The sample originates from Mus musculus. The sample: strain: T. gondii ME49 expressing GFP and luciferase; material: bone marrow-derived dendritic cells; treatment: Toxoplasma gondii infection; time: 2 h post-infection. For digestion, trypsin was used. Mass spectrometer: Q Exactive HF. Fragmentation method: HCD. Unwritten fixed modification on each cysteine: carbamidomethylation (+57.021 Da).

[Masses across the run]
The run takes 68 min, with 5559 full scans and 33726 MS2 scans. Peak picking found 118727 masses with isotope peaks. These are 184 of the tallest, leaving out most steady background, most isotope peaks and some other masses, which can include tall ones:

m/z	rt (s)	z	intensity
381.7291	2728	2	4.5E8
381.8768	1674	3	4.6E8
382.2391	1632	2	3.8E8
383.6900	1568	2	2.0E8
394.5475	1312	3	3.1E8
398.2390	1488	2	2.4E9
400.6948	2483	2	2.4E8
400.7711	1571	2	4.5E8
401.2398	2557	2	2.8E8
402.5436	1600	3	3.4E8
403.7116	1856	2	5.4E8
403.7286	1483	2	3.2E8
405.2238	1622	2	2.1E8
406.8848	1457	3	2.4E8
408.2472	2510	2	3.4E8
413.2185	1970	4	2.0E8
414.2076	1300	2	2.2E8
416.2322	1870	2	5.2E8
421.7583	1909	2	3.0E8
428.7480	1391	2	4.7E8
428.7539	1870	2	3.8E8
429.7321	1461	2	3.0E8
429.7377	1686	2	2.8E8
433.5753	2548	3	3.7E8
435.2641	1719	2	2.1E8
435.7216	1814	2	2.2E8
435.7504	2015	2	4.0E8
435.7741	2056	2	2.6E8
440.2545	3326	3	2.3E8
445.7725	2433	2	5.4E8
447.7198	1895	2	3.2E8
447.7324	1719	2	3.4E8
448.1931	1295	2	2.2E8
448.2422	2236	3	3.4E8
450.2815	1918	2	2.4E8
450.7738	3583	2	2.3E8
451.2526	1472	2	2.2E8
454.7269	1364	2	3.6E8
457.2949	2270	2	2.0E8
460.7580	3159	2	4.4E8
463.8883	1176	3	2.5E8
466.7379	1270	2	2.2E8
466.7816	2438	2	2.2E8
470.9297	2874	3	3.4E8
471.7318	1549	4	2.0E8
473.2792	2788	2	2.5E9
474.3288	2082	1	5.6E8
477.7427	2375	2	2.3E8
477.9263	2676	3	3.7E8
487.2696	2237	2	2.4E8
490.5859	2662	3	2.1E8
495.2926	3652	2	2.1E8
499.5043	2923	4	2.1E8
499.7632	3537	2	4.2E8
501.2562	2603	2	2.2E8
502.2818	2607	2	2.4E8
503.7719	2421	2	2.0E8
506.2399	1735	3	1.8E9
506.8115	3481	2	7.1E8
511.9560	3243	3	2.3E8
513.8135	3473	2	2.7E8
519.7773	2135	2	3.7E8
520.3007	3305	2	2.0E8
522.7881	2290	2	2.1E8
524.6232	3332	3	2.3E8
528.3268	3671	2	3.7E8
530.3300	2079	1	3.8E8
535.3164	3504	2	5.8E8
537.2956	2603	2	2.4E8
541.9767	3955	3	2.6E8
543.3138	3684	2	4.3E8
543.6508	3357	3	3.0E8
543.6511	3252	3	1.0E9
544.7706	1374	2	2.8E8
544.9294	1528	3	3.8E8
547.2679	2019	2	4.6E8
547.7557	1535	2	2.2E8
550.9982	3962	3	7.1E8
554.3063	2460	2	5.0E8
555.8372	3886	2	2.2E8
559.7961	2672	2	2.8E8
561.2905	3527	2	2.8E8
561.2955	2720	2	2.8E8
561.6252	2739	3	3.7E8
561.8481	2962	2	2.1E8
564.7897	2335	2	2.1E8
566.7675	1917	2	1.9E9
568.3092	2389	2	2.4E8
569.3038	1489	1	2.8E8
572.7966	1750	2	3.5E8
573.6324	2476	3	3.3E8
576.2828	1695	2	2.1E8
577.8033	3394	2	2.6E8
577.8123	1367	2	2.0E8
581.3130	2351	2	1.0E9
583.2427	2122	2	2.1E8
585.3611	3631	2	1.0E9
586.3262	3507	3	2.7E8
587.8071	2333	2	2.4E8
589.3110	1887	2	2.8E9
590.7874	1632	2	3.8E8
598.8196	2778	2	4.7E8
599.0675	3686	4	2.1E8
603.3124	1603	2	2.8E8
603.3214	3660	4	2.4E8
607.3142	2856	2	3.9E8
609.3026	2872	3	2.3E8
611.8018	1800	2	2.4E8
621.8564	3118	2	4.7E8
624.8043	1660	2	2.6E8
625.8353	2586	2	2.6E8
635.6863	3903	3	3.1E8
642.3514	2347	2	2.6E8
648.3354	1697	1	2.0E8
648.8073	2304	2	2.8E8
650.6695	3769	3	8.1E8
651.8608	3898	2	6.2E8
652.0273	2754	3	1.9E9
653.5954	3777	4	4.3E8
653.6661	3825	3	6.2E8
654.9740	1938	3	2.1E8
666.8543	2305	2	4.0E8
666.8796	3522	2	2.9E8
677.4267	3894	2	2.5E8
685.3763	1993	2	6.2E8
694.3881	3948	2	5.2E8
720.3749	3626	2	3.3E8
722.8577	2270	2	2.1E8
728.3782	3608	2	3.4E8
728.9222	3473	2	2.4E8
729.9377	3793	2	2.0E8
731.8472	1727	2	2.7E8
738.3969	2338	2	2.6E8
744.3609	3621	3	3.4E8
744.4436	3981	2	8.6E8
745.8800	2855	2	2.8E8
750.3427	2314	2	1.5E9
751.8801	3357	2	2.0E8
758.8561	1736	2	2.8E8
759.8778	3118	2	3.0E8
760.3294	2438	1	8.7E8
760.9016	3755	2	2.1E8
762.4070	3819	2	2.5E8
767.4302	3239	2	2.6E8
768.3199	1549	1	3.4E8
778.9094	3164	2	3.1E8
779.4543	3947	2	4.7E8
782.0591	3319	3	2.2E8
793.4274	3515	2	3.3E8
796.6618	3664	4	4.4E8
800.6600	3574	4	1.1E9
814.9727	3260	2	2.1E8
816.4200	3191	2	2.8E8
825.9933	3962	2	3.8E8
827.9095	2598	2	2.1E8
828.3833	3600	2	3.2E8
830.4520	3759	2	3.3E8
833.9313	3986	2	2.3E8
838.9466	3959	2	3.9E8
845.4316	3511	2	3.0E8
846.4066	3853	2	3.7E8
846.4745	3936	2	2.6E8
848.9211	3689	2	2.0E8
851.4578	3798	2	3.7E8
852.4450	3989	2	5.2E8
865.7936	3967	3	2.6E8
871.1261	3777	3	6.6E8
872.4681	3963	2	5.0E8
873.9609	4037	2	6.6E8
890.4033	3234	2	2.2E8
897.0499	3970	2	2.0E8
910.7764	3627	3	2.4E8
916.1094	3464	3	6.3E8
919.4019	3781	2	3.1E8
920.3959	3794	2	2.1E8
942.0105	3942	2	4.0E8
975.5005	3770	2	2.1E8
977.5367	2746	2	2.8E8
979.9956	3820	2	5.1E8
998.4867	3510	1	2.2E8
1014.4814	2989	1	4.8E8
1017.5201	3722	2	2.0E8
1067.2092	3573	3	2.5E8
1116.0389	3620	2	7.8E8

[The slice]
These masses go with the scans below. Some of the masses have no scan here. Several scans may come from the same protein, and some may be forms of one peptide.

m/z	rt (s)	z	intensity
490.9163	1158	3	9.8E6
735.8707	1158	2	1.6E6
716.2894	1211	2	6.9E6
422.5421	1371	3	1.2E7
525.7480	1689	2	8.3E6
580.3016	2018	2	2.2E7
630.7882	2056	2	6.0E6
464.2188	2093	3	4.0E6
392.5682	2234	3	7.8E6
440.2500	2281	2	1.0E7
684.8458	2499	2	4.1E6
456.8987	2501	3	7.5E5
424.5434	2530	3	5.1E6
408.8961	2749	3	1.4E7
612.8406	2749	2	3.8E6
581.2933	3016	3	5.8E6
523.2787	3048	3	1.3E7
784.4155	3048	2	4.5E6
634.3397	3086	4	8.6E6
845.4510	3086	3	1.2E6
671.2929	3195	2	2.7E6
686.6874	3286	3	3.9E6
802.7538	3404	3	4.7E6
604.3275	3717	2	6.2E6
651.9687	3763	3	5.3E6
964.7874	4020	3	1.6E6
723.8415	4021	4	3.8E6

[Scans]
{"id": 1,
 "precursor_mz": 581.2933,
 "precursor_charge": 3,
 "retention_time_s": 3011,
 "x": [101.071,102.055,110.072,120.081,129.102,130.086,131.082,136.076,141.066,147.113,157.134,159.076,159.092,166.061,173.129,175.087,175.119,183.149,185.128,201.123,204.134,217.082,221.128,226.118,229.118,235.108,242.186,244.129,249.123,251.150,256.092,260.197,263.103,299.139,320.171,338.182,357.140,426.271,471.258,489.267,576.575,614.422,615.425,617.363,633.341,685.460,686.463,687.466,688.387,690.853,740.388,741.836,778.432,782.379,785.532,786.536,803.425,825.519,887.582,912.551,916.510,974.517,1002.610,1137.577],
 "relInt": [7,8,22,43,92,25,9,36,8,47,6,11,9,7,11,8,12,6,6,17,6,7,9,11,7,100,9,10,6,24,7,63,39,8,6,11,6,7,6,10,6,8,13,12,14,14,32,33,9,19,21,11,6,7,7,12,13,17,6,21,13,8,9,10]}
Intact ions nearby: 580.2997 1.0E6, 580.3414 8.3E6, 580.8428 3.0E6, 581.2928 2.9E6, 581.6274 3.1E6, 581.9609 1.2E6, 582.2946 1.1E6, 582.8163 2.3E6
Matches:
* DFVDKYDELKNDLK: very high, 99%
Protein: E3 ubiquitin-protein ligase RNF213 (Rnf213, E9Q555)
Explained peaks: Imm-E = 102.06; Imm-F = 120.08; y1-H2O = 129.10; y1-NH3 = 130.09; Imm-Y = 136.08; y1 = 147.11; internal-DL-CO = 201.12; internal-DL = 229.12; a2 = 235.11; y2-H2O = 242.19; internal-DK = 244.13; y2 = 260.20; b2 = 263.10; y4-H2O = 471.26; y4 = 489.27; y5 = 617.36; y10++ = 633.34; y11++ = 690.85; y12++ = 740.39; b12++ = 741.84; y8 = 974.52; y9 = 1137.58

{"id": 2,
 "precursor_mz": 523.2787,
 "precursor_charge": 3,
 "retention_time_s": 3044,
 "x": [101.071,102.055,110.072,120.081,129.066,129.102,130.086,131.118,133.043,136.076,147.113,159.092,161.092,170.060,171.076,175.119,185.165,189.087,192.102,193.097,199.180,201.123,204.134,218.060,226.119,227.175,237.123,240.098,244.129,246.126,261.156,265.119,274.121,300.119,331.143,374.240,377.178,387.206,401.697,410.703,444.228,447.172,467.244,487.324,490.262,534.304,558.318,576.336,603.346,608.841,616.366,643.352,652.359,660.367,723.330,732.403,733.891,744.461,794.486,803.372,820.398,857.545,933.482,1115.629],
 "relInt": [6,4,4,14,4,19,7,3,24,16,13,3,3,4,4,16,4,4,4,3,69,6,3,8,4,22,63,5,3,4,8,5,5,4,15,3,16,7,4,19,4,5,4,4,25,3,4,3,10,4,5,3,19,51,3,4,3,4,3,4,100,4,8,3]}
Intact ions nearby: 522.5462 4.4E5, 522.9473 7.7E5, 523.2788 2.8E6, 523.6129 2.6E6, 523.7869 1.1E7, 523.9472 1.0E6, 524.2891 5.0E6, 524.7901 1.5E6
Matches:
* TYSTEELKELLNK: very high, 99%
Protein: E3 ubiquitin-protein ligase RNF213 (Rnf213, E9Q555)
Explained peaks: Imm-E = 102.06; y1-H2O = 129.10; y1-NH3 = 130.09; Imm-Y = 136.08; y1 = 147.11; a2 = 237.12; y2-NH3 = 244.13; y2 = 261.16; b2 = 265.12; y3 = 374.24; internal-STEE = 447.17; y4 = 487.32; y9++ = 558.32; y10++ = 608.84; y5 = 616.37; y11-H2O++ = 643.35; y11++ = 652.36; y12++ = 733.89; y6 = 744.46; y7 = 857.55; y9 = 1115.63
Likely interfering peptide: LLCGLLSDR, 2+, precursor 523.79. Ions: y1 = 175.12; b2 = 227.18; y3 = 377.18; b3 = 387.21; b4 = 444.23; y4 = 490.26; y5 = 603.35; y6 = 660.37; y7 = 820.40; y8 = 933.48

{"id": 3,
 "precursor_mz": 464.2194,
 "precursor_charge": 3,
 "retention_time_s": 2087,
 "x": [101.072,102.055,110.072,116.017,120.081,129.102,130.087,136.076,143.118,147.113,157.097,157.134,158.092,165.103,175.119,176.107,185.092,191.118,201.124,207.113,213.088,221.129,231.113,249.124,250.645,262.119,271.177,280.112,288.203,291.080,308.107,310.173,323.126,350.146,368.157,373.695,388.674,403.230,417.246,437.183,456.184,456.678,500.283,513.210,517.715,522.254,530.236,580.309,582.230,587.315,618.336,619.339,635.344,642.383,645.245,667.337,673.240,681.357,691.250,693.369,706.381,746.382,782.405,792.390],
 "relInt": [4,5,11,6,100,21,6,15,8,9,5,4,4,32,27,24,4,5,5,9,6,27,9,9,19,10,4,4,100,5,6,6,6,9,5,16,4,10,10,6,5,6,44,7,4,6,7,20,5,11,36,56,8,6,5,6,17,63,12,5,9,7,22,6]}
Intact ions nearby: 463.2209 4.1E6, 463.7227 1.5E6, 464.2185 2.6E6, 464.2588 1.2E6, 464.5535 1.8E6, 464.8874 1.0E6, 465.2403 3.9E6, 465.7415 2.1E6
Matches:
* ETHYCLSPDIR: very high, 99%
Protein: E3 ubiquitin-protein ligase RNF213 (Rnf213, E9Q555)
Explained peaks: a1 = 102.06; Imm-H = 110.07; Imm-Y = 136.08; y1-NH3 = 158.09; y1 = 175.12; b2-H2O = 213.09; y4++ = 250.65; y2-NH3 = 271.18; y2 = 288.20; b3-H2O = 350.15; b3 = 368.16; y3 = 403.23; b7-H2O++ = 437.18; y4 = 500.28; b4-H2O = 513.21; y5 = 587.32; b5-H2O = 673.24; b5 = 691.25

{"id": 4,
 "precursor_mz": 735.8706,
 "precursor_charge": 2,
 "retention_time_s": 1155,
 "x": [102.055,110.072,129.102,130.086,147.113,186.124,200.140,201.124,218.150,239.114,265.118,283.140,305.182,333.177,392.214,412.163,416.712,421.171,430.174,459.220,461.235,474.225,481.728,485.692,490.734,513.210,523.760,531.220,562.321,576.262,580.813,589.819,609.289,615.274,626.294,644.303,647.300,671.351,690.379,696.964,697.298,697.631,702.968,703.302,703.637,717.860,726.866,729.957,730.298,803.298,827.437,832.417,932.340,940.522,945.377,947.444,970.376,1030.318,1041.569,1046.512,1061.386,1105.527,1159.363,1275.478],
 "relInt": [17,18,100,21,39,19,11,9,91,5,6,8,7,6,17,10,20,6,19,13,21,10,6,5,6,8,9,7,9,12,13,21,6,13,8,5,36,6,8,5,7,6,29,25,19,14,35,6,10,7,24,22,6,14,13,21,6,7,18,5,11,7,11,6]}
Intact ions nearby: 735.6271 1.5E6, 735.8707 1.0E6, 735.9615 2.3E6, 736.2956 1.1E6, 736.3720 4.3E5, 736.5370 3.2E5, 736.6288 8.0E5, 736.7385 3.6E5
Matches:
* EYHTLHQAVSSAK: very high, 99%
Protein: E3 ubiquitin-protein ligase RNF213 (Rnf213, E9Q555)
Explained peaks: a1 = 102.06; Imm-H = 110.07; y1-H2O = 129.10; y1-NH3 = 130.09; y1 = 147.11; y2-H2O = 200.14; y2-NH3 = 201.12; y2 = 218.15; internal-HT = 239.11; a2 = 265.12; y3 = 305.18; y4 = 392.21; b3-H2O = 412.16; b3 = 430.17; b8-H2O++ = 481.73; b8++ = 490.73; b4-H2O = 513.21; b4 = 531.22; y6 = 562.32; y11-H2O++ = 580.81; y11++ = 589.82; b5-H2O = 626.29; b5 = 644.30; y12++ = 671.35; y7 = 690.38; p-H2O++ = 726.87; y8 = 827.44; y9 = 940.52; y10 = 1041.57

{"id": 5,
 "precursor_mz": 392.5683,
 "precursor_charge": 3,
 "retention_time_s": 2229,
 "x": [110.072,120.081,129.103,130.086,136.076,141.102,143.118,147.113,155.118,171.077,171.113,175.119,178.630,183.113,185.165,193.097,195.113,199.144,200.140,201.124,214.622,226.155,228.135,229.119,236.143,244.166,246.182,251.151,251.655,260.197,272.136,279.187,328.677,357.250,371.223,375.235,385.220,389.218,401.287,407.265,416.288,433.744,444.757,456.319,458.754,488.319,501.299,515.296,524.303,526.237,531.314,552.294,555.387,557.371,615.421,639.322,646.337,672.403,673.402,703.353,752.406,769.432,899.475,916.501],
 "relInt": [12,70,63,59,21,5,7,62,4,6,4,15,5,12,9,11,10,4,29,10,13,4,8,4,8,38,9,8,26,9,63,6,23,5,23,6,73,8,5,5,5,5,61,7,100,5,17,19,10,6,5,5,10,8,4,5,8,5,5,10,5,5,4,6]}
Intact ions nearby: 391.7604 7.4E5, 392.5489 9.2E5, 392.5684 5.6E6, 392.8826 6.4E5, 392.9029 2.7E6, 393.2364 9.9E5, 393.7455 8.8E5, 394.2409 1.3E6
Matches:
* RRDDLLFLK: very high, 99%
Protein: E3 ubiquitin-protein ligase RNF213 (Rnf213, E9Q555)
Explained peaks: Imm-F = 120.08; y1-H2O = 129.10; y1-NH3 = 130.09; y1 = 147.11; internal-DL-CO = 201.12; b3++ = 214.62; internal-DL = 229.12; y2 = 260.20; b4++ = 272.14; b5++ = 328.68; b6++ = 385.22; y3 = 407.27; b7++ = 458.75; y8-H2O++ = 501.30; b8++ = 515.30; b4-NH3 = 526.24; b5-NH3 = 639.32; b6-NH3 = 752.41; b6 = 769.43; b7-NH3 = 899.48; b7 = 916.50

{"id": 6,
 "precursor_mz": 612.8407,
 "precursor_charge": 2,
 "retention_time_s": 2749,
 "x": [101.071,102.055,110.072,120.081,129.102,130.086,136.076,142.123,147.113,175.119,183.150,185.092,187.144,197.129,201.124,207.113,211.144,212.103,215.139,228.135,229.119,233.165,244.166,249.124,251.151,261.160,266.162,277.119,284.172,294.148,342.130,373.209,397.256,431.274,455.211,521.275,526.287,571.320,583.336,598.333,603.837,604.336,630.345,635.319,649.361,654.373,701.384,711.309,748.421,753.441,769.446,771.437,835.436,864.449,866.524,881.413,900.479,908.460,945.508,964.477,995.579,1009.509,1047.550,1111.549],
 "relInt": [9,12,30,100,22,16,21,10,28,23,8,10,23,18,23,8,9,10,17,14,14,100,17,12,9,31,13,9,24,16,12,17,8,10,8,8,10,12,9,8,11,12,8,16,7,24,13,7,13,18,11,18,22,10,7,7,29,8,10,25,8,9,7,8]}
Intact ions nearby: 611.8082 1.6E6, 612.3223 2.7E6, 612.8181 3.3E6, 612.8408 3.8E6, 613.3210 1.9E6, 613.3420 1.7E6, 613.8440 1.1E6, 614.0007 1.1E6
Matches:
* QTELVAWLHK: very high, 99%
Protein: E3 ubiquitin-protein ligase RNF213 (Rnf213, E9Q555)
Explained peaks: a1 = 101.07; Imm-E = 102.06; Imm-H = 110.07; y1-H2O = 129.10; y1-NH3 = 130.09; y1 = 147.11; b2-H2O = 212.10; y2-H2O = 266.16; y2 = 284.17; b3-NH3 = 342.13; y3 = 397.26; b4-NH3 = 455.21; y4 = 583.34; p-H2O++ = 603.84; p-H2O++ isotope = 604.34; y5 = 654.37; y6 = 753.44; y7 = 866.52

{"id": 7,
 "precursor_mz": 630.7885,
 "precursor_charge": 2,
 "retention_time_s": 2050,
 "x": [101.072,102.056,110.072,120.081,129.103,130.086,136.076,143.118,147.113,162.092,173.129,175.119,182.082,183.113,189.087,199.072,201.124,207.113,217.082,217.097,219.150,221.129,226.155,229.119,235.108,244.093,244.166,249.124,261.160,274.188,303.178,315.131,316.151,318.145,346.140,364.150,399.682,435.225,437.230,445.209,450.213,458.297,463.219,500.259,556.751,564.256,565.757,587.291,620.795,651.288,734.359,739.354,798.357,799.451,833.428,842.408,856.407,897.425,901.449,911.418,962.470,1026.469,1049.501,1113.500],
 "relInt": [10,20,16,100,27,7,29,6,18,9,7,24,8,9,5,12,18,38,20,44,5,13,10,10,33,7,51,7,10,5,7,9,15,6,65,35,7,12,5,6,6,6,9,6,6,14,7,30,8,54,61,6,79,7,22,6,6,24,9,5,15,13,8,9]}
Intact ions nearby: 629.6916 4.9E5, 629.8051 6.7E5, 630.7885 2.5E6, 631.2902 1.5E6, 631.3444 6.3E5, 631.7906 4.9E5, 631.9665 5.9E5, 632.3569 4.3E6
Matches:
* FSEVFSNM[+15.9949]QR: very high, 99%
Protein: E3 ubiquitin-protein ligase RNF213 (Rnf213, E9Q555)
Explained peaks: Imm-Q = 101.07; Imm-E = 102.06; Imm-F = 120.08; y1 = 175.12; internal-SE-CO = 189.09; internal-SE-H2O = 199.07; internal-EV-CO = 201.12; a2 = 207.11; internal-SE = 217.08; b2-H2O = 217.10; internal-EV = 229.12; b2 = 235.11; y2 = 303.18; internal-SEV = 316.15; b3-H2O = 346.14; b3 = 364.15; y6++ = 399.68; a4 = 435.23; b4-H2O = 445.21; y3 = 450.21; b4 = 463.22; y4-CH4SO = 500.26; y4 = 564.26; y5-CH4SO = 587.29; y5 = 651.29; y6-CH4SO = 734.36; y6 = 798.36; y7-CH4SO = 833.43; y7 = 897.43; y8-CH4SO = 962.47; y8 = 1026.47; y9-CH4SO = 1049.50; y9 = 1113.50

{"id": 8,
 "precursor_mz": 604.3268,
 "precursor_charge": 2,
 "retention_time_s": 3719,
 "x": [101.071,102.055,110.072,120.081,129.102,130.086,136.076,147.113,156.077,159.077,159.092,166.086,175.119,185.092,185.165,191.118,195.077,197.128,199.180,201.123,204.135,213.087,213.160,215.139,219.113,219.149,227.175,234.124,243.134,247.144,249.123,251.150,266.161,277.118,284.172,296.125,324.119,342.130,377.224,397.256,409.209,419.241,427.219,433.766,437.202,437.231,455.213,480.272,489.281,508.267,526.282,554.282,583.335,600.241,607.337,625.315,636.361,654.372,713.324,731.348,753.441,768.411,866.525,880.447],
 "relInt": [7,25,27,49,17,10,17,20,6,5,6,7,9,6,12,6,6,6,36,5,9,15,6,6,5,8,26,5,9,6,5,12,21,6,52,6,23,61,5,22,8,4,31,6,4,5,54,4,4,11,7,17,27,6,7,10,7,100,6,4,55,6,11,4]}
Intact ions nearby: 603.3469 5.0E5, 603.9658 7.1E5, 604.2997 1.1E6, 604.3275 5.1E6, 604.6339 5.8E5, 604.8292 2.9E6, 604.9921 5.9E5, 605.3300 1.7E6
Relative to scan 6, the neutral mass is about 17.03 Da lighter. The peaks in common include that scan's y1, y2, y3, y4, y5, y6 and y7.
Matches:
* [-17.0265]-QTELVAWLHK: very high, 99%
Protein: E3 ubiquitin-protein ligase RNF213 (Rnf213, E9Q555)
Explained peaks: Imm-Q = 101.07; Imm-E = 102.06; Imm-H = 110.07; y1-H2O = 129.10; y1-NH3 = 130.09; y1 = 147.11; Imm-W = 159.09; a2 = 185.09; internal-LV-CO = 185.17; b2-H2O = 195.08; b2 = 213.09; internal-LV = 213.16; internal-EL-CO = 215.14; internal-EL = 243.13; internal-LH = 251.15; y2-H2O = 266.16; y2 = 284.17; b3-H2O = 324.12; b3 = 342.13; y6++ = 377.22; y3 = 397.26; a4 = 427.22; y7++ = 433.77; b4-H2O = 437.20; internal-WLH = 437.23; b4 = 455.21; y8-H2O++ = 489.28; internal-AWLH = 508.27; b5 = 554.28; y4 = 583.34; b6 = 625.32; y5 = 654.37; y6 = 753.44; y7 = 866.53

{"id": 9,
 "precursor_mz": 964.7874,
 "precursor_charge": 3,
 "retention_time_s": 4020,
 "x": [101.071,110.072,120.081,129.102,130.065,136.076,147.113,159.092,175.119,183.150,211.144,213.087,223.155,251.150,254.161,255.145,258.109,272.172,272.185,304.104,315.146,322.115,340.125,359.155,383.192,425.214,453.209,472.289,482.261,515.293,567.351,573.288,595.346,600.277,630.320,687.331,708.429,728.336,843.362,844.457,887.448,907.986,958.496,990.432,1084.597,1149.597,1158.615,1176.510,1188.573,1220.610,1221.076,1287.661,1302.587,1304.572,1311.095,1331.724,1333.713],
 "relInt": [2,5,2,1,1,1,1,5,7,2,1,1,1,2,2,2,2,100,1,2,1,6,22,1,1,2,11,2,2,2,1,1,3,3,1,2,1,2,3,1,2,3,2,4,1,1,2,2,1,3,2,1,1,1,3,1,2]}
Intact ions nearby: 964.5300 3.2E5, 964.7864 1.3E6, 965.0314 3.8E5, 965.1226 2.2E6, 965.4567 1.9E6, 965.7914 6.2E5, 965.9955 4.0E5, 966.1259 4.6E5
Matches:
* DSHIFQDFWQETAESLNTLDKDPR: very high, 99%
Protein: E3 ubiquitin-protein ligase RNF213 (Rnf213, E9Q555)
Explained peaks: Imm-Q = 101.07; Imm-H = 110.07; Imm-F = 120.08; Imm-W = 159.09; y1 = 175.12; internal-DP = 213.09; internal-HI-CO = 223.16; internal-HI = 251.15; y2-H2O = 254.16; y2-NH3 = 255.15; internal-QE = 258.11; y2 = 272.17; internal-WQ = 315.15; b3-H2O = 322.12; b3 = 340.13; internal-QET = 359.16; a4 = 425.21; b4 = 453.21; y4 = 515.29; b5 = 600.28; y5 = 630.32; b6 = 728.34; b7 = 843.36; y7 = 844.46; y8 = 958.50; b8 = 990.43; y10 = 1158.62; b9 = 1176.51; y11 = 1287.66; b22-NH3++ = 1302.59; b10 = 1304.57; b22++ = 1311.10

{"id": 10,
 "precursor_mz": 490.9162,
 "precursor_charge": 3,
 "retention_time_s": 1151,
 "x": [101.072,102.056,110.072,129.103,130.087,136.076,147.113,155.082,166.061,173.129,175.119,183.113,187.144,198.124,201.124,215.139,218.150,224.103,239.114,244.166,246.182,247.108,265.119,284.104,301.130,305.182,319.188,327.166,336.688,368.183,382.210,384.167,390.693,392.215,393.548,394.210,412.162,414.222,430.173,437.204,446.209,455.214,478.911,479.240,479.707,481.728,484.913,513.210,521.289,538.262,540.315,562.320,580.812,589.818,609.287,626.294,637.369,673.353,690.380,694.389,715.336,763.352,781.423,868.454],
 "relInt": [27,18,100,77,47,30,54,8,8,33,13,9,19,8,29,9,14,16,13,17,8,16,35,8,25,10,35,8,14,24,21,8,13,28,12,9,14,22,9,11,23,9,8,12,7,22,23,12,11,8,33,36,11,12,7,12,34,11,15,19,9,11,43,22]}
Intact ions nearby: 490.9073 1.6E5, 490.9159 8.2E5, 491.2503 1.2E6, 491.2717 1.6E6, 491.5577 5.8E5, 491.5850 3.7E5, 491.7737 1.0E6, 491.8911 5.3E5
Same neutral mass as scan 4, in a different charge state and at about the same time. The peaks in common include that scan's b3, y1, y2, y3, y4, y6, y7 and y11++.
Matches:
* EYHTLHQAVSSAK: very high, 99%
Protein: E3 ubiquitin-protein ligase RNF213 (Rnf213, E9Q555)
Explained peaks: Imm-Q = 101.07; a1 = 102.06; Imm-H = 110.07; y1-H2O = 129.10; y1-NH3 = 130.09; Imm-Y = 136.08; y1 = 147.11; internal-TL-CO = 187.14; y2-NH3 = 201.12; internal-TL = 215.14; y2 = 218.15; internal-HT = 239.11; a2 = 265.12; internal-YH = 301.13; y3 = 305.18; y7-H2O++ = 336.69; y4 = 392.22; y11+++ = 393.55; b3-H2O = 412.16; y8++ = 414.22; b3 = 430.17; b7-H2O++ = 446.21; b7++ = 455.21; b8-H2O++ = 481.73; p-H2O+++ = 484.91; b4-H2O = 513.21; y10++ = 521.29; y6 = 562.32; y11-H2O++ = 580.81; y11++ = 589.82; b5-H2O = 626.29; y7-NH3 = 673.35; y7 = 690.38; b6-H2O = 763.35

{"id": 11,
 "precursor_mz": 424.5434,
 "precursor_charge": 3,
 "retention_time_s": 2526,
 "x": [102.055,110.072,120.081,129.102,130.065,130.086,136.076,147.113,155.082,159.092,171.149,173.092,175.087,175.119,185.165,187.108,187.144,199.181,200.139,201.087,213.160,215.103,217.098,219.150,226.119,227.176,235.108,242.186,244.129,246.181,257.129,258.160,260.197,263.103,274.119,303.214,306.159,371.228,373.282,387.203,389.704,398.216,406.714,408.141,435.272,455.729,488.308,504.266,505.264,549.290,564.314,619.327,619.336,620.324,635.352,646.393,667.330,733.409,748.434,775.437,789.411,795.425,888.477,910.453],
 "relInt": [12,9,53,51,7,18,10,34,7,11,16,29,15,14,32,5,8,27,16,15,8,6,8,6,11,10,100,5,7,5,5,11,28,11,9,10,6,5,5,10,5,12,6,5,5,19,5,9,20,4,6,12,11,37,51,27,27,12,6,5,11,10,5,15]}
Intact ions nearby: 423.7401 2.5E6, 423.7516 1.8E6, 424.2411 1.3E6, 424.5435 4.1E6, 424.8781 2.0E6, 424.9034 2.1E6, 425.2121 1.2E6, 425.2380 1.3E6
Against scan 1, this peptide measures about 470.25 Da lighter. Recurring here: scan 1's b2, y1 and y2. Moved by the same mass, divided by the ion's charge: scan 1's y8 to 504.27 (y4 here), y9 to 667.33 (y5 here), y10++ to 398.22 (y6++ here), y11++ to 455.73 (y7++ here), y12++ to 505.26 (y8++ here).
Matches:
* DFVDKYDELK: very high, 99%
Protein: E3 ubiquitin-protein ligase RNF213 (Rnf213, E9Q555)
Explained peaks: Imm-E = 102.06; Imm-F = 120.08; y1-H2O = 129.10; y1-NH3 = 130.09; Imm-Y = 136.08; y1 = 147.11; a2 = 235.11; y2-H2O = 242.19; y2 = 260.20; b2 = 263.10; y3-H2O = 371.23; y6-NH3++ = 389.70; y6++ = 398.22; internal-YDE = 408.14; y7++ = 455.73; y4 = 504.27; y8++ = 505.26; y5 = 667.33; y6 = 795.43; y7 = 910.45

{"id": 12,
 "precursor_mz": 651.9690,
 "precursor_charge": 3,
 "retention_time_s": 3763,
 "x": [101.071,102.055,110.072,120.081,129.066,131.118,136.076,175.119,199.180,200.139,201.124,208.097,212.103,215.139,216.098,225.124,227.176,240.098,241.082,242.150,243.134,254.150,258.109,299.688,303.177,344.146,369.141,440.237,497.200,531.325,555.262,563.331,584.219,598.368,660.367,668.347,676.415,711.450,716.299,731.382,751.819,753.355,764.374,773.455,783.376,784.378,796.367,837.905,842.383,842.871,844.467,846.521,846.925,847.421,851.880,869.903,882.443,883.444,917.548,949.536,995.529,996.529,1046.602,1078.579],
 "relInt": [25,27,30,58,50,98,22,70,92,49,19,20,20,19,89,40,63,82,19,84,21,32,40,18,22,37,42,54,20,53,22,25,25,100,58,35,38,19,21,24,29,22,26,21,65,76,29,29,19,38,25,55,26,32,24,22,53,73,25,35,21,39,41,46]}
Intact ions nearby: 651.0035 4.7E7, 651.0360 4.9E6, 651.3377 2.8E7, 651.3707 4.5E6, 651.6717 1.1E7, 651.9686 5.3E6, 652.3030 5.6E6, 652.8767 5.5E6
Matches:
* TNFSDFM[+15.9949]NHLQELWR: high, 90%
Protein: E3 ubiquitin-protein ligase RNF213 (Rnf213, E9Q555)
Explained peaks: Imm-Q = 101.07; Imm-E = 102.06; Imm-H = 110.07; Imm-F = 120.08; y1 = 175.12; b2 = 216.10; y5 = 731.38; y12-CH4SO++ = 764.37; y12++ = 796.37; y13-CH4SO++ = 837.91; y6 = 844.47; y13++ = 869.90
Likely interfering peptide: LQQELDDLLVDLDHQR, 3+, precursor 650.67. Ions: b2 = 242.15; y2 = 303.18; y3 = 440.24; y4 = 555.26; y5 = 668.35; y6 = 783.38; b7 = 842.38; y7 = 882.44; y8 = 995.53

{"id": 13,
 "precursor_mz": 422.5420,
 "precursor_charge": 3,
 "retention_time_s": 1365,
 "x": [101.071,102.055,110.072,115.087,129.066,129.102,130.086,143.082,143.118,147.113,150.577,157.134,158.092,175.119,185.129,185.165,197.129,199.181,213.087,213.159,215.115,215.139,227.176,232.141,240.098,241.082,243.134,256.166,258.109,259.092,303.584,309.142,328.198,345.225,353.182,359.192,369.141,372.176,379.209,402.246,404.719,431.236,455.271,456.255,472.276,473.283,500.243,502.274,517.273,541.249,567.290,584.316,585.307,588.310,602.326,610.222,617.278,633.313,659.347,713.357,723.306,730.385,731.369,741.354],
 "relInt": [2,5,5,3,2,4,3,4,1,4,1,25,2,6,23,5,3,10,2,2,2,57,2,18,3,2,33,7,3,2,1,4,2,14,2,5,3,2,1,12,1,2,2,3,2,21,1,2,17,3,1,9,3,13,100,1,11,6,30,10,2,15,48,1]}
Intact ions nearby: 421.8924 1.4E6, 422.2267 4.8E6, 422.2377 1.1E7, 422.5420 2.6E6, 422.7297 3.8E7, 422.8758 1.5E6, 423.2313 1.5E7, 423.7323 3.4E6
Matches:
* ALDNDQHLPDK: high, 90%
Protein: E3 ubiquitin-protein ligase RNF213 (Rnf213, E9Q555)
Explained peaks: Imm-Q = 101.07; Imm-H = 110.07; y1-H2O = 129.10; y1-NH3 = 130.09; y1 = 147.11; a2 = 157.13; b2 = 185.13; y3 = 359.19; y4 = 472.28; y9++ = 541.25; p++ = 633.31

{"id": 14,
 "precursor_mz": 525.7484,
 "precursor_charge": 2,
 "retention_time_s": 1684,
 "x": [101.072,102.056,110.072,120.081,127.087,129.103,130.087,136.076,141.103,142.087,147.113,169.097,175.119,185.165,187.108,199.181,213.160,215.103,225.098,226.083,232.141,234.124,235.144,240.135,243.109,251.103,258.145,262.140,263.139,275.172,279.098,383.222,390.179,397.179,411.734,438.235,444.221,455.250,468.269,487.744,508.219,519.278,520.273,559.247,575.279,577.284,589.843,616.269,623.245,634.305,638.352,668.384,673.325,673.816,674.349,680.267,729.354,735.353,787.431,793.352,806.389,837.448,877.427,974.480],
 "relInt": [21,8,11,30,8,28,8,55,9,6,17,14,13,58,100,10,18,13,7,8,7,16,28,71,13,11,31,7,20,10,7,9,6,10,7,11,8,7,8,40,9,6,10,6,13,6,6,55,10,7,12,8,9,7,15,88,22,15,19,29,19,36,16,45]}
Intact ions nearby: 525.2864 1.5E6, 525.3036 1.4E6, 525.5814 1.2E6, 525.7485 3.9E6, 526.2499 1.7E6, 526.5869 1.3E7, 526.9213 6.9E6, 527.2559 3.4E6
Matches:
* GSLLGDM[+15.9949]EGR: very high, 99%
Protein: E3 ubiquitin-protein ligase RNF213 (Rnf213, E9Q555)
Explained peaks: Imm-E = 102.06; y1 = 175.12; y2 = 232.14; b3-H2O = 240.14; b3 = 258.15; y7++ = 397.18; y4-CH4SO = 444.22; y4 = 508.22; y5-CH4SO = 559.25; y6-CH4SO = 616.27; y5 = 623.25; y6 = 680.27; y7-CH4SO = 729.35; y7 = 793.35
Likely interfering peptide: DVQNFPAATDEKDK, 3+, precursor 526.59. Ions: y1 = 147.11; b2 = 215.10; y2 = 262.14; y4 = 519.28; y5 = 634.31; y6 = 735.35; y7 = 806.39; y8 = 877.43; y9 = 974.48

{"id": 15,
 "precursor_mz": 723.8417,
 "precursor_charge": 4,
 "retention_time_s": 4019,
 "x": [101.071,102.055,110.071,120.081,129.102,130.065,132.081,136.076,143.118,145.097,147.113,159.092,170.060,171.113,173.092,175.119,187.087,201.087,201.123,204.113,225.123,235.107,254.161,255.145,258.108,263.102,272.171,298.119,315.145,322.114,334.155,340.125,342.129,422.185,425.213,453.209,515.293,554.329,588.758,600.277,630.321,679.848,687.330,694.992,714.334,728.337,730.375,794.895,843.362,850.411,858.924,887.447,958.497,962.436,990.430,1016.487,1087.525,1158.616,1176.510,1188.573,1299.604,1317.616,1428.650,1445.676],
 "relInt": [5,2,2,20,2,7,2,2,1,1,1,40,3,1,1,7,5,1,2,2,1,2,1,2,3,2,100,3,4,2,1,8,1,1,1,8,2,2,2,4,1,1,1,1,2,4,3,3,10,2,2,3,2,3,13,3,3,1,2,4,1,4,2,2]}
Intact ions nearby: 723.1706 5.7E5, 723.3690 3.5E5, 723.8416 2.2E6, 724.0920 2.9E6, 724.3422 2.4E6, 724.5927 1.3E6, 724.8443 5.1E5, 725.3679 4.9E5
Same neutral mass as scan 9, at another charge and at about the same time. Recurring here: that scan's b8, b9, y1, y2, y4, y5, y8 and y10.
Matches:
* DSHIFQDFWQETAESLNTLDKDPR: very high, 99%
Protein: E3 ubiquitin-protein ligase RNF213 (Rnf213, E9Q555)
Explained peaks: Imm-Q = 101.07; Imm-E = 102.06; Imm-H = 110.07; Imm-F = 120.08; internal-TA-CO = 145.10; Imm-W = 159.09; internal-TA = 173.09; y1 = 175.12; internal-AE = 201.09; internal-SL = 201.12; internal-DF-CO = 235.11; y2-H2O = 254.16; y2-NH3 = 255.15; internal-QE = 258.11; internal-DF = 263.10; y2 = 272.17; internal-WQ = 315.15; b3-H2O = 322.11; internal-FW = 334.16; b3 = 340.13; b7++ = 422.19; a4 = 425.21; b4 = 453.21; y4 = 515.29; b9++ = 588.76; b5 = 600.28; y5 = 630.32; y12++ = 679.85; b6 = 728.34; y13++ = 730.38; y14++ = 794.90; b7 = 843.36; y15-NH3++ = 850.41; y15++ = 858.92; y8 = 958.50; a8 = 962.44; b8 = 990.43; y17-H2O++ = 1016.49; y10 = 1158.62; b9 = 1176.51

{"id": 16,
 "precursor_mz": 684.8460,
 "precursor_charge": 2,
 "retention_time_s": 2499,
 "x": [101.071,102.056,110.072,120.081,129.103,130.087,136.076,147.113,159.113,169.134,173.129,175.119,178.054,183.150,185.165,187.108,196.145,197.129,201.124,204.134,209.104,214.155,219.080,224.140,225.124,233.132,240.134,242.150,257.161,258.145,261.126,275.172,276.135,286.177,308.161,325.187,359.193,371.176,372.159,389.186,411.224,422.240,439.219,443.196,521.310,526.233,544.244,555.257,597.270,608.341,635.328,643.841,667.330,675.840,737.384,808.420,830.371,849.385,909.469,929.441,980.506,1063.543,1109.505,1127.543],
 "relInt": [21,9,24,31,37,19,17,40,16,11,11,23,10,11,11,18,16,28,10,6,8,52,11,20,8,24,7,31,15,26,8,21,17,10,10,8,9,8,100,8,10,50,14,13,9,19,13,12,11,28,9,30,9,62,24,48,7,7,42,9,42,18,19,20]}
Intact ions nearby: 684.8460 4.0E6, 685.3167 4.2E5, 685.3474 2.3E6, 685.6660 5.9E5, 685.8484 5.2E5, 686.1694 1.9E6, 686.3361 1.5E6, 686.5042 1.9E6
Matches:
* QLM[+15.9949]ATAESVFQK: very high, 99%
Protein: E3 ubiquitin-protein ligase RNF213 (Rnf213, E9Q555)
Explained peaks: a1 = 101.07; Imm-E = 102.06; Imm-F = 120.08; y1-H2O = 129.10; y1-NH3 = 130.09; y1 = 147.11; internal-SV-CO = 159.11; internal-SV = 187.11; a2 = 214.16; internal-M[+15.9949]A = 219.08; b2-H2O = 224.14; b2-NH3 = 225.12; internal-LM[+15.9949]-CO = 233.13; b2 = 242.15; y2-H2O = 257.16; y2-NH3 = 258.15; internal-LM[+15.9949] = 261.13; y2 = 275.17; internal-FQ = 276.14; b3-CH4SO = 325.19; b3-H2O = 371.18; b3-NH3 = 372.16; b3 = 389.19; y3 = 422.24; b4-NH3 = 443.20; y4 = 521.31; b5-NH3 = 544.24; y5 = 608.34; p-H2O++ = 675.84; y6 = 737.38; y7 = 808.42; b8-H2O = 830.37; y8 = 909.47; b9-H2O = 929.44; y9 = 980.51; y10-CH4SO = 1063.54; y10 = 1127.54

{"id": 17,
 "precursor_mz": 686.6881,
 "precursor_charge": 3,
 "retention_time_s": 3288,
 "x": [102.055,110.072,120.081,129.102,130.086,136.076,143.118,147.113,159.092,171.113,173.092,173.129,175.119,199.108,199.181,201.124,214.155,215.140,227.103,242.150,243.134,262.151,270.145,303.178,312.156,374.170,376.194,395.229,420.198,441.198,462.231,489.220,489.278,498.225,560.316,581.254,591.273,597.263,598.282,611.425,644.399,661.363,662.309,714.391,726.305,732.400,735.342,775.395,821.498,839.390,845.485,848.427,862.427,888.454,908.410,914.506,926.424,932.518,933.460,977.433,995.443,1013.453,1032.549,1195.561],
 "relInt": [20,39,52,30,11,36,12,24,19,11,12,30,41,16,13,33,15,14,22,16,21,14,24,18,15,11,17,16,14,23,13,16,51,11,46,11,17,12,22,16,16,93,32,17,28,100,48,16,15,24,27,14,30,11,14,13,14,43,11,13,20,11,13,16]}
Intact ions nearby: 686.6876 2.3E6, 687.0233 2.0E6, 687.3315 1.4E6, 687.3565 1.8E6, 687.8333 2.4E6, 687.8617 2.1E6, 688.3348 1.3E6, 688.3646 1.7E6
Matches:
* ESHGSVELSSLSLATAINSR: very high, 99%
Protein: E3 ubiquitin-protein ligase RNF213 (Rnf213, E9Q555)
Explained peaks: a1 = 102.06; Imm-H = 110.07; internal-AT = 173.09; internal-LS-CO = 173.13; y1 = 175.12; internal-LS = 201.12; internal-EL-CO = 215.14; internal-EL = 243.13; y2 = 262.15; y3 = 376.19; b8++ = 420.20; y4 = 489.28; b10-H2O++ = 498.23; y5 = 560.32; b6 = 597.26; b12-H2O++ = 598.28; y6 = 661.36; y7-H2O = 714.39; b7 = 726.31; y7 = 732.40; b8 = 839.39; y8 = 845.49; b9-H2O = 908.41; y9-H2O = 914.51; b9 = 926.42; y9 = 932.52; b19-H2O++ = 933.46; b10-H2O = 995.44; b10 = 1013.45; b12-H2O = 1195.56

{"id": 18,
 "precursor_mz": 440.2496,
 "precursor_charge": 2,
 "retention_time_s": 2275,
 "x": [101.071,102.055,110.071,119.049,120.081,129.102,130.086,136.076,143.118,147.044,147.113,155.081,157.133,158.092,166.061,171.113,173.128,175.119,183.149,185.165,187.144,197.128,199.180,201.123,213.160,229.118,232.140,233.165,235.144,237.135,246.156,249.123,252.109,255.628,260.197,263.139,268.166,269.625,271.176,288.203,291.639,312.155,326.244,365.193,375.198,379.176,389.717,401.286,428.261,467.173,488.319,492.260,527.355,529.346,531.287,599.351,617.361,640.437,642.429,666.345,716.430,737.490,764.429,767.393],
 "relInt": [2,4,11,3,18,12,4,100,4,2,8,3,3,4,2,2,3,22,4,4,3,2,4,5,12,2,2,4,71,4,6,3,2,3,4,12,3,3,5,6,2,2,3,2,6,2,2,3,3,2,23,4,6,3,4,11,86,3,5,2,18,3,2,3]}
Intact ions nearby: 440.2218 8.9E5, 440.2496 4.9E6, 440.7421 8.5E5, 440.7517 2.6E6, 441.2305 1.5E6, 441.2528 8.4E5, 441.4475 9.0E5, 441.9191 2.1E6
Matches:
* YVESLLR: very high, 99%
Protein: E3 ubiquitin-protein ligase RNF213 (Rnf213, E9Q555)
Explained peaks: Imm-E = 102.06; Imm-Y = 136.08; y1-NH3 = 158.09; internal-SL-CO = 173.13; y1 = 175.12; internal-SL = 201.12; internal-VE = 229.12; a2 = 235.14; b2 = 263.14; y2-NH3 = 271.18; y2 = 288.20; y3 = 401.29; y4 = 488.32; y5-H2O = 599.35; y5 = 617.36; y6 = 716.43

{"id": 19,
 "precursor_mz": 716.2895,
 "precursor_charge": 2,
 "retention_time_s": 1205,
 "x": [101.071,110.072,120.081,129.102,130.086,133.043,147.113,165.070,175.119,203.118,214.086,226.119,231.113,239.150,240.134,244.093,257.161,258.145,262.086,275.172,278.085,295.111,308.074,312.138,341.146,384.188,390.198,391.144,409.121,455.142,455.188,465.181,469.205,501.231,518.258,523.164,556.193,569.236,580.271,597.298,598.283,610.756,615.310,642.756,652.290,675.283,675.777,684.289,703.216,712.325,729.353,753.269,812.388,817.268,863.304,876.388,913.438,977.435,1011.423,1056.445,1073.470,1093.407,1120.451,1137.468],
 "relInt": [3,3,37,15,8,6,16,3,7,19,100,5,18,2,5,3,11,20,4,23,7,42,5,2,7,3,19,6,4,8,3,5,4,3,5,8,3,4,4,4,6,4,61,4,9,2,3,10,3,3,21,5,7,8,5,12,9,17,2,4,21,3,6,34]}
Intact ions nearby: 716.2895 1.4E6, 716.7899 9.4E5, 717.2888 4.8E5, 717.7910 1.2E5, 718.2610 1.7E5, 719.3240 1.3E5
Matches:
* FM[+15.9949]CTM[+15.9949]NPQDQK: very high, 99%
Protein: E3 ubiquitin-protein ligase RNF213 (Rnf213, E9Q555)
Explained peaks: Imm-Q = 101.07; Imm-F = 120.08; y1-H2O = 129.10; y1-NH3 = 130.09; Imm-C(cam) = 133.04; y1 = 147.11; internal-PQ = 226.12; b2-CH4SO = 231.11; internal-QD = 244.09; y2-H2O = 257.16; y2-NH3 = 258.15; internal-CT = 262.09; y2 = 275.17; b2 = 295.11; internal-M[+15.9949]C = 308.07; internal-PQD = 341.15; y3 = 390.20; b3-CH4SO = 391.14; internal-M[+15.9949]CT = 409.12; b3 = 455.14; internal-NPQD = 455.19; internal-PQDQ = 469.21; y4-NH3 = 501.23; y4 = 518.26; internal-CTM[+15.9949]N = 523.16; b4 = 556.19; y9++ = 569.24; y5-H2O = 597.30; y5-NH3 = 598.28; y10-CH4SO++ = 610.76; y5 = 615.31; y10++ = 642.76; p-CH4SO++ = 684.29; y6-NH3 = 712.33; y6 = 729.35; b6-CH4SO = 753.27; y7-CH4SO = 812.39; b6 = 817.27; y7 = 876.39; y8-CH4SO = 913.44; y8 = 977.44; y9-CH4SO = 1073.47; b9-CH4SO = 1093.41; y9 = 1137.47

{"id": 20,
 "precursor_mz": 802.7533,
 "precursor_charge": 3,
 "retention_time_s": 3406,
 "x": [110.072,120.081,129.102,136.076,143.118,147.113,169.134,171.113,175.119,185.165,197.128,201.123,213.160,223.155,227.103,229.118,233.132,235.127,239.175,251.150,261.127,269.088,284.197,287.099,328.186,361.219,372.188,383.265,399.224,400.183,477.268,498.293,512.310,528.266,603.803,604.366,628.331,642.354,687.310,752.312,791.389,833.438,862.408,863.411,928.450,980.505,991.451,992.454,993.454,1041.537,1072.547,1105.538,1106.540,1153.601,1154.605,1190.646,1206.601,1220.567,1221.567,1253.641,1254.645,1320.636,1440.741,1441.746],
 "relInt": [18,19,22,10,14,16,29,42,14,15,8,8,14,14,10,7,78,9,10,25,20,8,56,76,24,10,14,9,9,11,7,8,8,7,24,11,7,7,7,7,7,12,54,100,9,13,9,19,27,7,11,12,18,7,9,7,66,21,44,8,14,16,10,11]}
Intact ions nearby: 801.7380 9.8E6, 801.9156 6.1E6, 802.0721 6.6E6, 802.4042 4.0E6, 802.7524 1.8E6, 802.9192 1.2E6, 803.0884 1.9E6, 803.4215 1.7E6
Matches:
* HLVQVDFGNIEIIHSQDLSNK: high, 90%
Protein: E3 ubiquitin-protein ligase RNF213 (Rnf213, E9Q555)
Explained peaks: Imm-H = 110.07; Imm-F = 120.08; y1-H2O = 129.10; y1 = 147.11; a2 = 223.16; b2 = 251.15; y7 = 791.39; y8 = 928.45; y9 = 1041.54
Likely interfering peptide: AVLVDLEPGTMDSVR, 2+, precursor 801.41. Ions: b2 = 171.11; y1 = 175.12; b3 = 284.20; y3 = 361.22; b4 = 383.27; b5 = 498.29; y8 = 862.41; y9 = 991.45

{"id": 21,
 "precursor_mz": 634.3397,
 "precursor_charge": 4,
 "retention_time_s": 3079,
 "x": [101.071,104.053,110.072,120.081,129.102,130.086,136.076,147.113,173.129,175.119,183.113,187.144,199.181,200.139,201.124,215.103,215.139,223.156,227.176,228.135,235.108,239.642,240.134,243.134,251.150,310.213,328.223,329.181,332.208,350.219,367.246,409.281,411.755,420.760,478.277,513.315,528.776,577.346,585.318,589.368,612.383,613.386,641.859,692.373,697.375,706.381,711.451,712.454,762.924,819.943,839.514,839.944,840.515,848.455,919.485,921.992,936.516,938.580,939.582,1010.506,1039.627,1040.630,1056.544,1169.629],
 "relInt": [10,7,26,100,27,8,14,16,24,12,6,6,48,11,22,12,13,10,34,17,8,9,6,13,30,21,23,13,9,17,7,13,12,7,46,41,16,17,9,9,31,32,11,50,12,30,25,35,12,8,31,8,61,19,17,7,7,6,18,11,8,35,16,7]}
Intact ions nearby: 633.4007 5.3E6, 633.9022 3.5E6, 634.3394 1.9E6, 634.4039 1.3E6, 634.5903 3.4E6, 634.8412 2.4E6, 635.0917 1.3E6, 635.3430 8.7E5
Relative to scan 20, the neutral mass is about 128.09 Da heavier. Recurring here: that scan's b2 and y1. Shifted by that mass: that scan's y7 to 919.49 (y8 here), y8 to 1056.54 (y9 here), y9 to 1169.63 (y10 here).
Matches:
* HLVQVDFGNIEIIHSQDLSNKK: very high, 99%
Protein: E3 ubiquitin-protein ligase RNF213 (Rnf213, E9Q555)
Explained peaks: Imm-Q = 101.07; Imm-H = 110.07; Imm-F = 120.08; y1-H2O = 129.10; y1-NH3 = 130.09; y1 = 147.11; internal-LS-CO = 173.13; internal-LS-H2O = 183.11; internal-VQ-CO = 200.14; internal-LS = 201.12; internal-VD = 215.10; internal-IE-CO = 215.14; a2 = 223.16; internal-VQ = 228.14; b4++ = 239.64; internal-IE = 243.13; b2 = 251.15; b3-H2O = 332.21; b3 = 350.22; b4 = 478.28; y9++ = 528.78; b5 = 577.35; y10++ = 585.32; y5 = 589.37; y11++ = 641.86; b6 = 692.37; y12-H2O++ = 697.38; y12++ = 706.38; y13++ = 762.92; y14++ = 819.94; y15-NH3++ = 839.94; y15++ = 848.46; y8 = 919.49; y16++ = 921.99; b9 = 1010.51; y9 = 1056.54; y10 = 1169.63
Likely interfering peptide: LITVQVVPVAAR, 2+, precursor 633.40. Ions: y1 = 175.12; b2 = 227.18; b3 = 328.22; y5 = 513.32; y6 = 612.38; y7 = 711.45; y8 = 839.51; y9 = 938.58; y10 = 1039.63

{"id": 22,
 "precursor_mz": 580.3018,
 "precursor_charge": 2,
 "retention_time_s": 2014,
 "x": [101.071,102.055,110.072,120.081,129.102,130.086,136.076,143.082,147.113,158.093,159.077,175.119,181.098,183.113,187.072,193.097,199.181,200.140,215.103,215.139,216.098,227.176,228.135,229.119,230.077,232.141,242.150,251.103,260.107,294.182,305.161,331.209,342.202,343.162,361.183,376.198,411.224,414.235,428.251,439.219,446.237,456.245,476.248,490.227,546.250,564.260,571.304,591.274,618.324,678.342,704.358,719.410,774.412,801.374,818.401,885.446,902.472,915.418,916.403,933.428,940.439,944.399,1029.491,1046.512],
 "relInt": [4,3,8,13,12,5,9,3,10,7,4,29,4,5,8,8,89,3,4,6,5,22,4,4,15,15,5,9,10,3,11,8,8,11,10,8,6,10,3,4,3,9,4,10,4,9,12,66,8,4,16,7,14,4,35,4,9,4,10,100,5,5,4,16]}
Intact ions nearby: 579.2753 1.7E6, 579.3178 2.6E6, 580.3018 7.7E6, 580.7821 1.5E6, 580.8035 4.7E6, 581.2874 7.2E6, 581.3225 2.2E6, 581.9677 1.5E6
Matches:
* IIDNITEEGR: very high, 99%
Protein: E3 ubiquitin-protein ligase RNF213 (Rnf213, E9Q555)
Explained peaks: Imm-E = 102.06; y1-NH3 = 158.09; internal-EG-CO = 159.08; y1 = 175.12; internal-EG = 187.07; a2 = 199.18; internal-NI-CO = 200.14; internal-IT = 215.14; b2 = 227.18; internal-NI = 228.14; internal-ID = 229.12; internal-DN = 230.08; y2 = 232.14; b3 = 342.20; internal-IDN = 343.16; y3 = 361.18; a4 = 428.25; b4-NH3 = 439.22; b4 = 456.25; y4 = 490.23; y5 = 591.27; y6 = 704.36; y7-NH3 = 801.37; y7 = 818.40; y8-H2O = 915.42; y8-NH3 = 916.40; y8 = 933.43; y9-NH3 = 1029.49; y9 = 1046.51

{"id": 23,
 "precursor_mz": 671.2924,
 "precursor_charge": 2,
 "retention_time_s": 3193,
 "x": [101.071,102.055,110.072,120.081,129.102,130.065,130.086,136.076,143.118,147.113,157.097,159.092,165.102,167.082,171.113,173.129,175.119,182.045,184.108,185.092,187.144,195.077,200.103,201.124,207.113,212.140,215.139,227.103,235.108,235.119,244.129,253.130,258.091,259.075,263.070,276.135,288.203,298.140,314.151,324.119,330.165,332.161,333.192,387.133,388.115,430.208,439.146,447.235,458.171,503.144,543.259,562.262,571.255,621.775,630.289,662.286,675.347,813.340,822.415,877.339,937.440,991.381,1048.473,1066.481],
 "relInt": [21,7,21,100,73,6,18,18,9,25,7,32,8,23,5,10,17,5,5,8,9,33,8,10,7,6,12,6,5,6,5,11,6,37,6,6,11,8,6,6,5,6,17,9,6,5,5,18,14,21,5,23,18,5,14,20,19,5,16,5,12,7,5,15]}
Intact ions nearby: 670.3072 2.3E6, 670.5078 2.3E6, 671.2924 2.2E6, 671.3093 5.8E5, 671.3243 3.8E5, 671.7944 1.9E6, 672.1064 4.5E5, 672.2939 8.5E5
Matches:
* QM[+15.9949]EDFLDNWK: very high, 99%
Protein: E3 ubiquitin-protein ligase RNF213 (Rnf213, E9Q555)
Explained peaks: a1 = 101.07; Imm-E = 102.06; Imm-F = 120.08; y1-H2O = 129.10; y1-NH3 = 130.09; y1 = 147.11; Imm-W = 159.09; b2-H2O = 258.09; b2-NH3 = 259.08; y2 = 333.19; b3-H2O = 387.13; b3-NH3 = 388.12; y3-NH3 = 430.21; y3 = 447.24; b4-NH3 = 503.14; y4 = 562.26; p-H2O++ = 662.29; y5 = 675.35; y6 = 822.42; b7-H2O = 877.34; y7 = 937.44; b8-H2O = 991.38; y8-H2O = 1048.47; y8 = 1066.48

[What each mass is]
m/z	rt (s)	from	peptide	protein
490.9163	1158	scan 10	EYHTLHQAVSSAK	Rnf213
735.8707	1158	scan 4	EYHTLHQAVSSAK	Rnf213
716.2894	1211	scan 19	FM[+15.9949]CTM[+15.9949]NPQDQK	Rnf213
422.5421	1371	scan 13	ALDNDQHLPDK	Rnf213
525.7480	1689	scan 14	GSLLGDM[+15.9949]EGR	Rnf213
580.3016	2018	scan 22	IIDNITEEGR	Rnf213
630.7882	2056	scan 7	FSEVFSNM[+15.9949]QR	Rnf213
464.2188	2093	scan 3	ETHYCLSPDIR	Rnf213
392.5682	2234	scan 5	RRDDLLFLK	Rnf213
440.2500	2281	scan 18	YVESLLR	Rnf213
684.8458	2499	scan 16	QLM[+15.9949]ATAESVFQK	Rnf213
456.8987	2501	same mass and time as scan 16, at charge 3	QLM[+15.9949]ATAESVFQK	Rnf213
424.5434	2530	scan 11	DFVDKYDELK	Rnf213
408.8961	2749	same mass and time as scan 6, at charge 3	QTELVAWLHK	Rnf213
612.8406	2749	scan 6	QTELVAWLHK	Rnf213
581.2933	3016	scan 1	DFVDKYDELKNDLK	Rnf213
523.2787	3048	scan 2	TYSTEELKELLNK	Rnf213
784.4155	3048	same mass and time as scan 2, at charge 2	TYSTEELKELLNK	Rnf213
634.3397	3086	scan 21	HLVQVDFGNIEIIHSQDLSNKK	Rnf213
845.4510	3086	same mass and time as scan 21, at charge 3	HLVQVDFGNIEIIHSQDLSNKK	Rnf213
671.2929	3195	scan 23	QM[+15.9949]EDFLDNWK	Rnf213
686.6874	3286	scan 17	ESHGSVELSSLSLATAINSR	Rnf213
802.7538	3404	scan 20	HLVQVDFGNIEIIHSQDLSNK	Rnf213
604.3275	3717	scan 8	[-17.0265]-QTELVAWLHK	Rnf213
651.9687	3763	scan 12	TNFSDFM[+15.9949]NHLQELWR	Rnf213
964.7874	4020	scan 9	DSHIFQDFWQETAESLNTLDKDPR	Rnf213
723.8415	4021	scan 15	DSHIFQDFWQETAESLNTLDKDPR	Rnf213

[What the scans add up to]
- Scans 1, 2, 3, 4, 5, 6, 7, 8, 9, 10, 11, 12, 13, 14, 15, 16, 17, 18, 19, 20, 21, 22 and 23: 20 peptides of E3 ubiquitin-protein ligase RNF213 (Rnf213, E9Q555). These scans cover residues 928-937, 1047-1068, 1120-1128, 1133-1139, 1146-1167, 1184-1194, 1205-1228, 1272-1296, 1308-1320, 1387-1396, 1446-1471, 1487-1506, 1542-1554, 1573-1582 and 1641-1650 of its 5148 residues.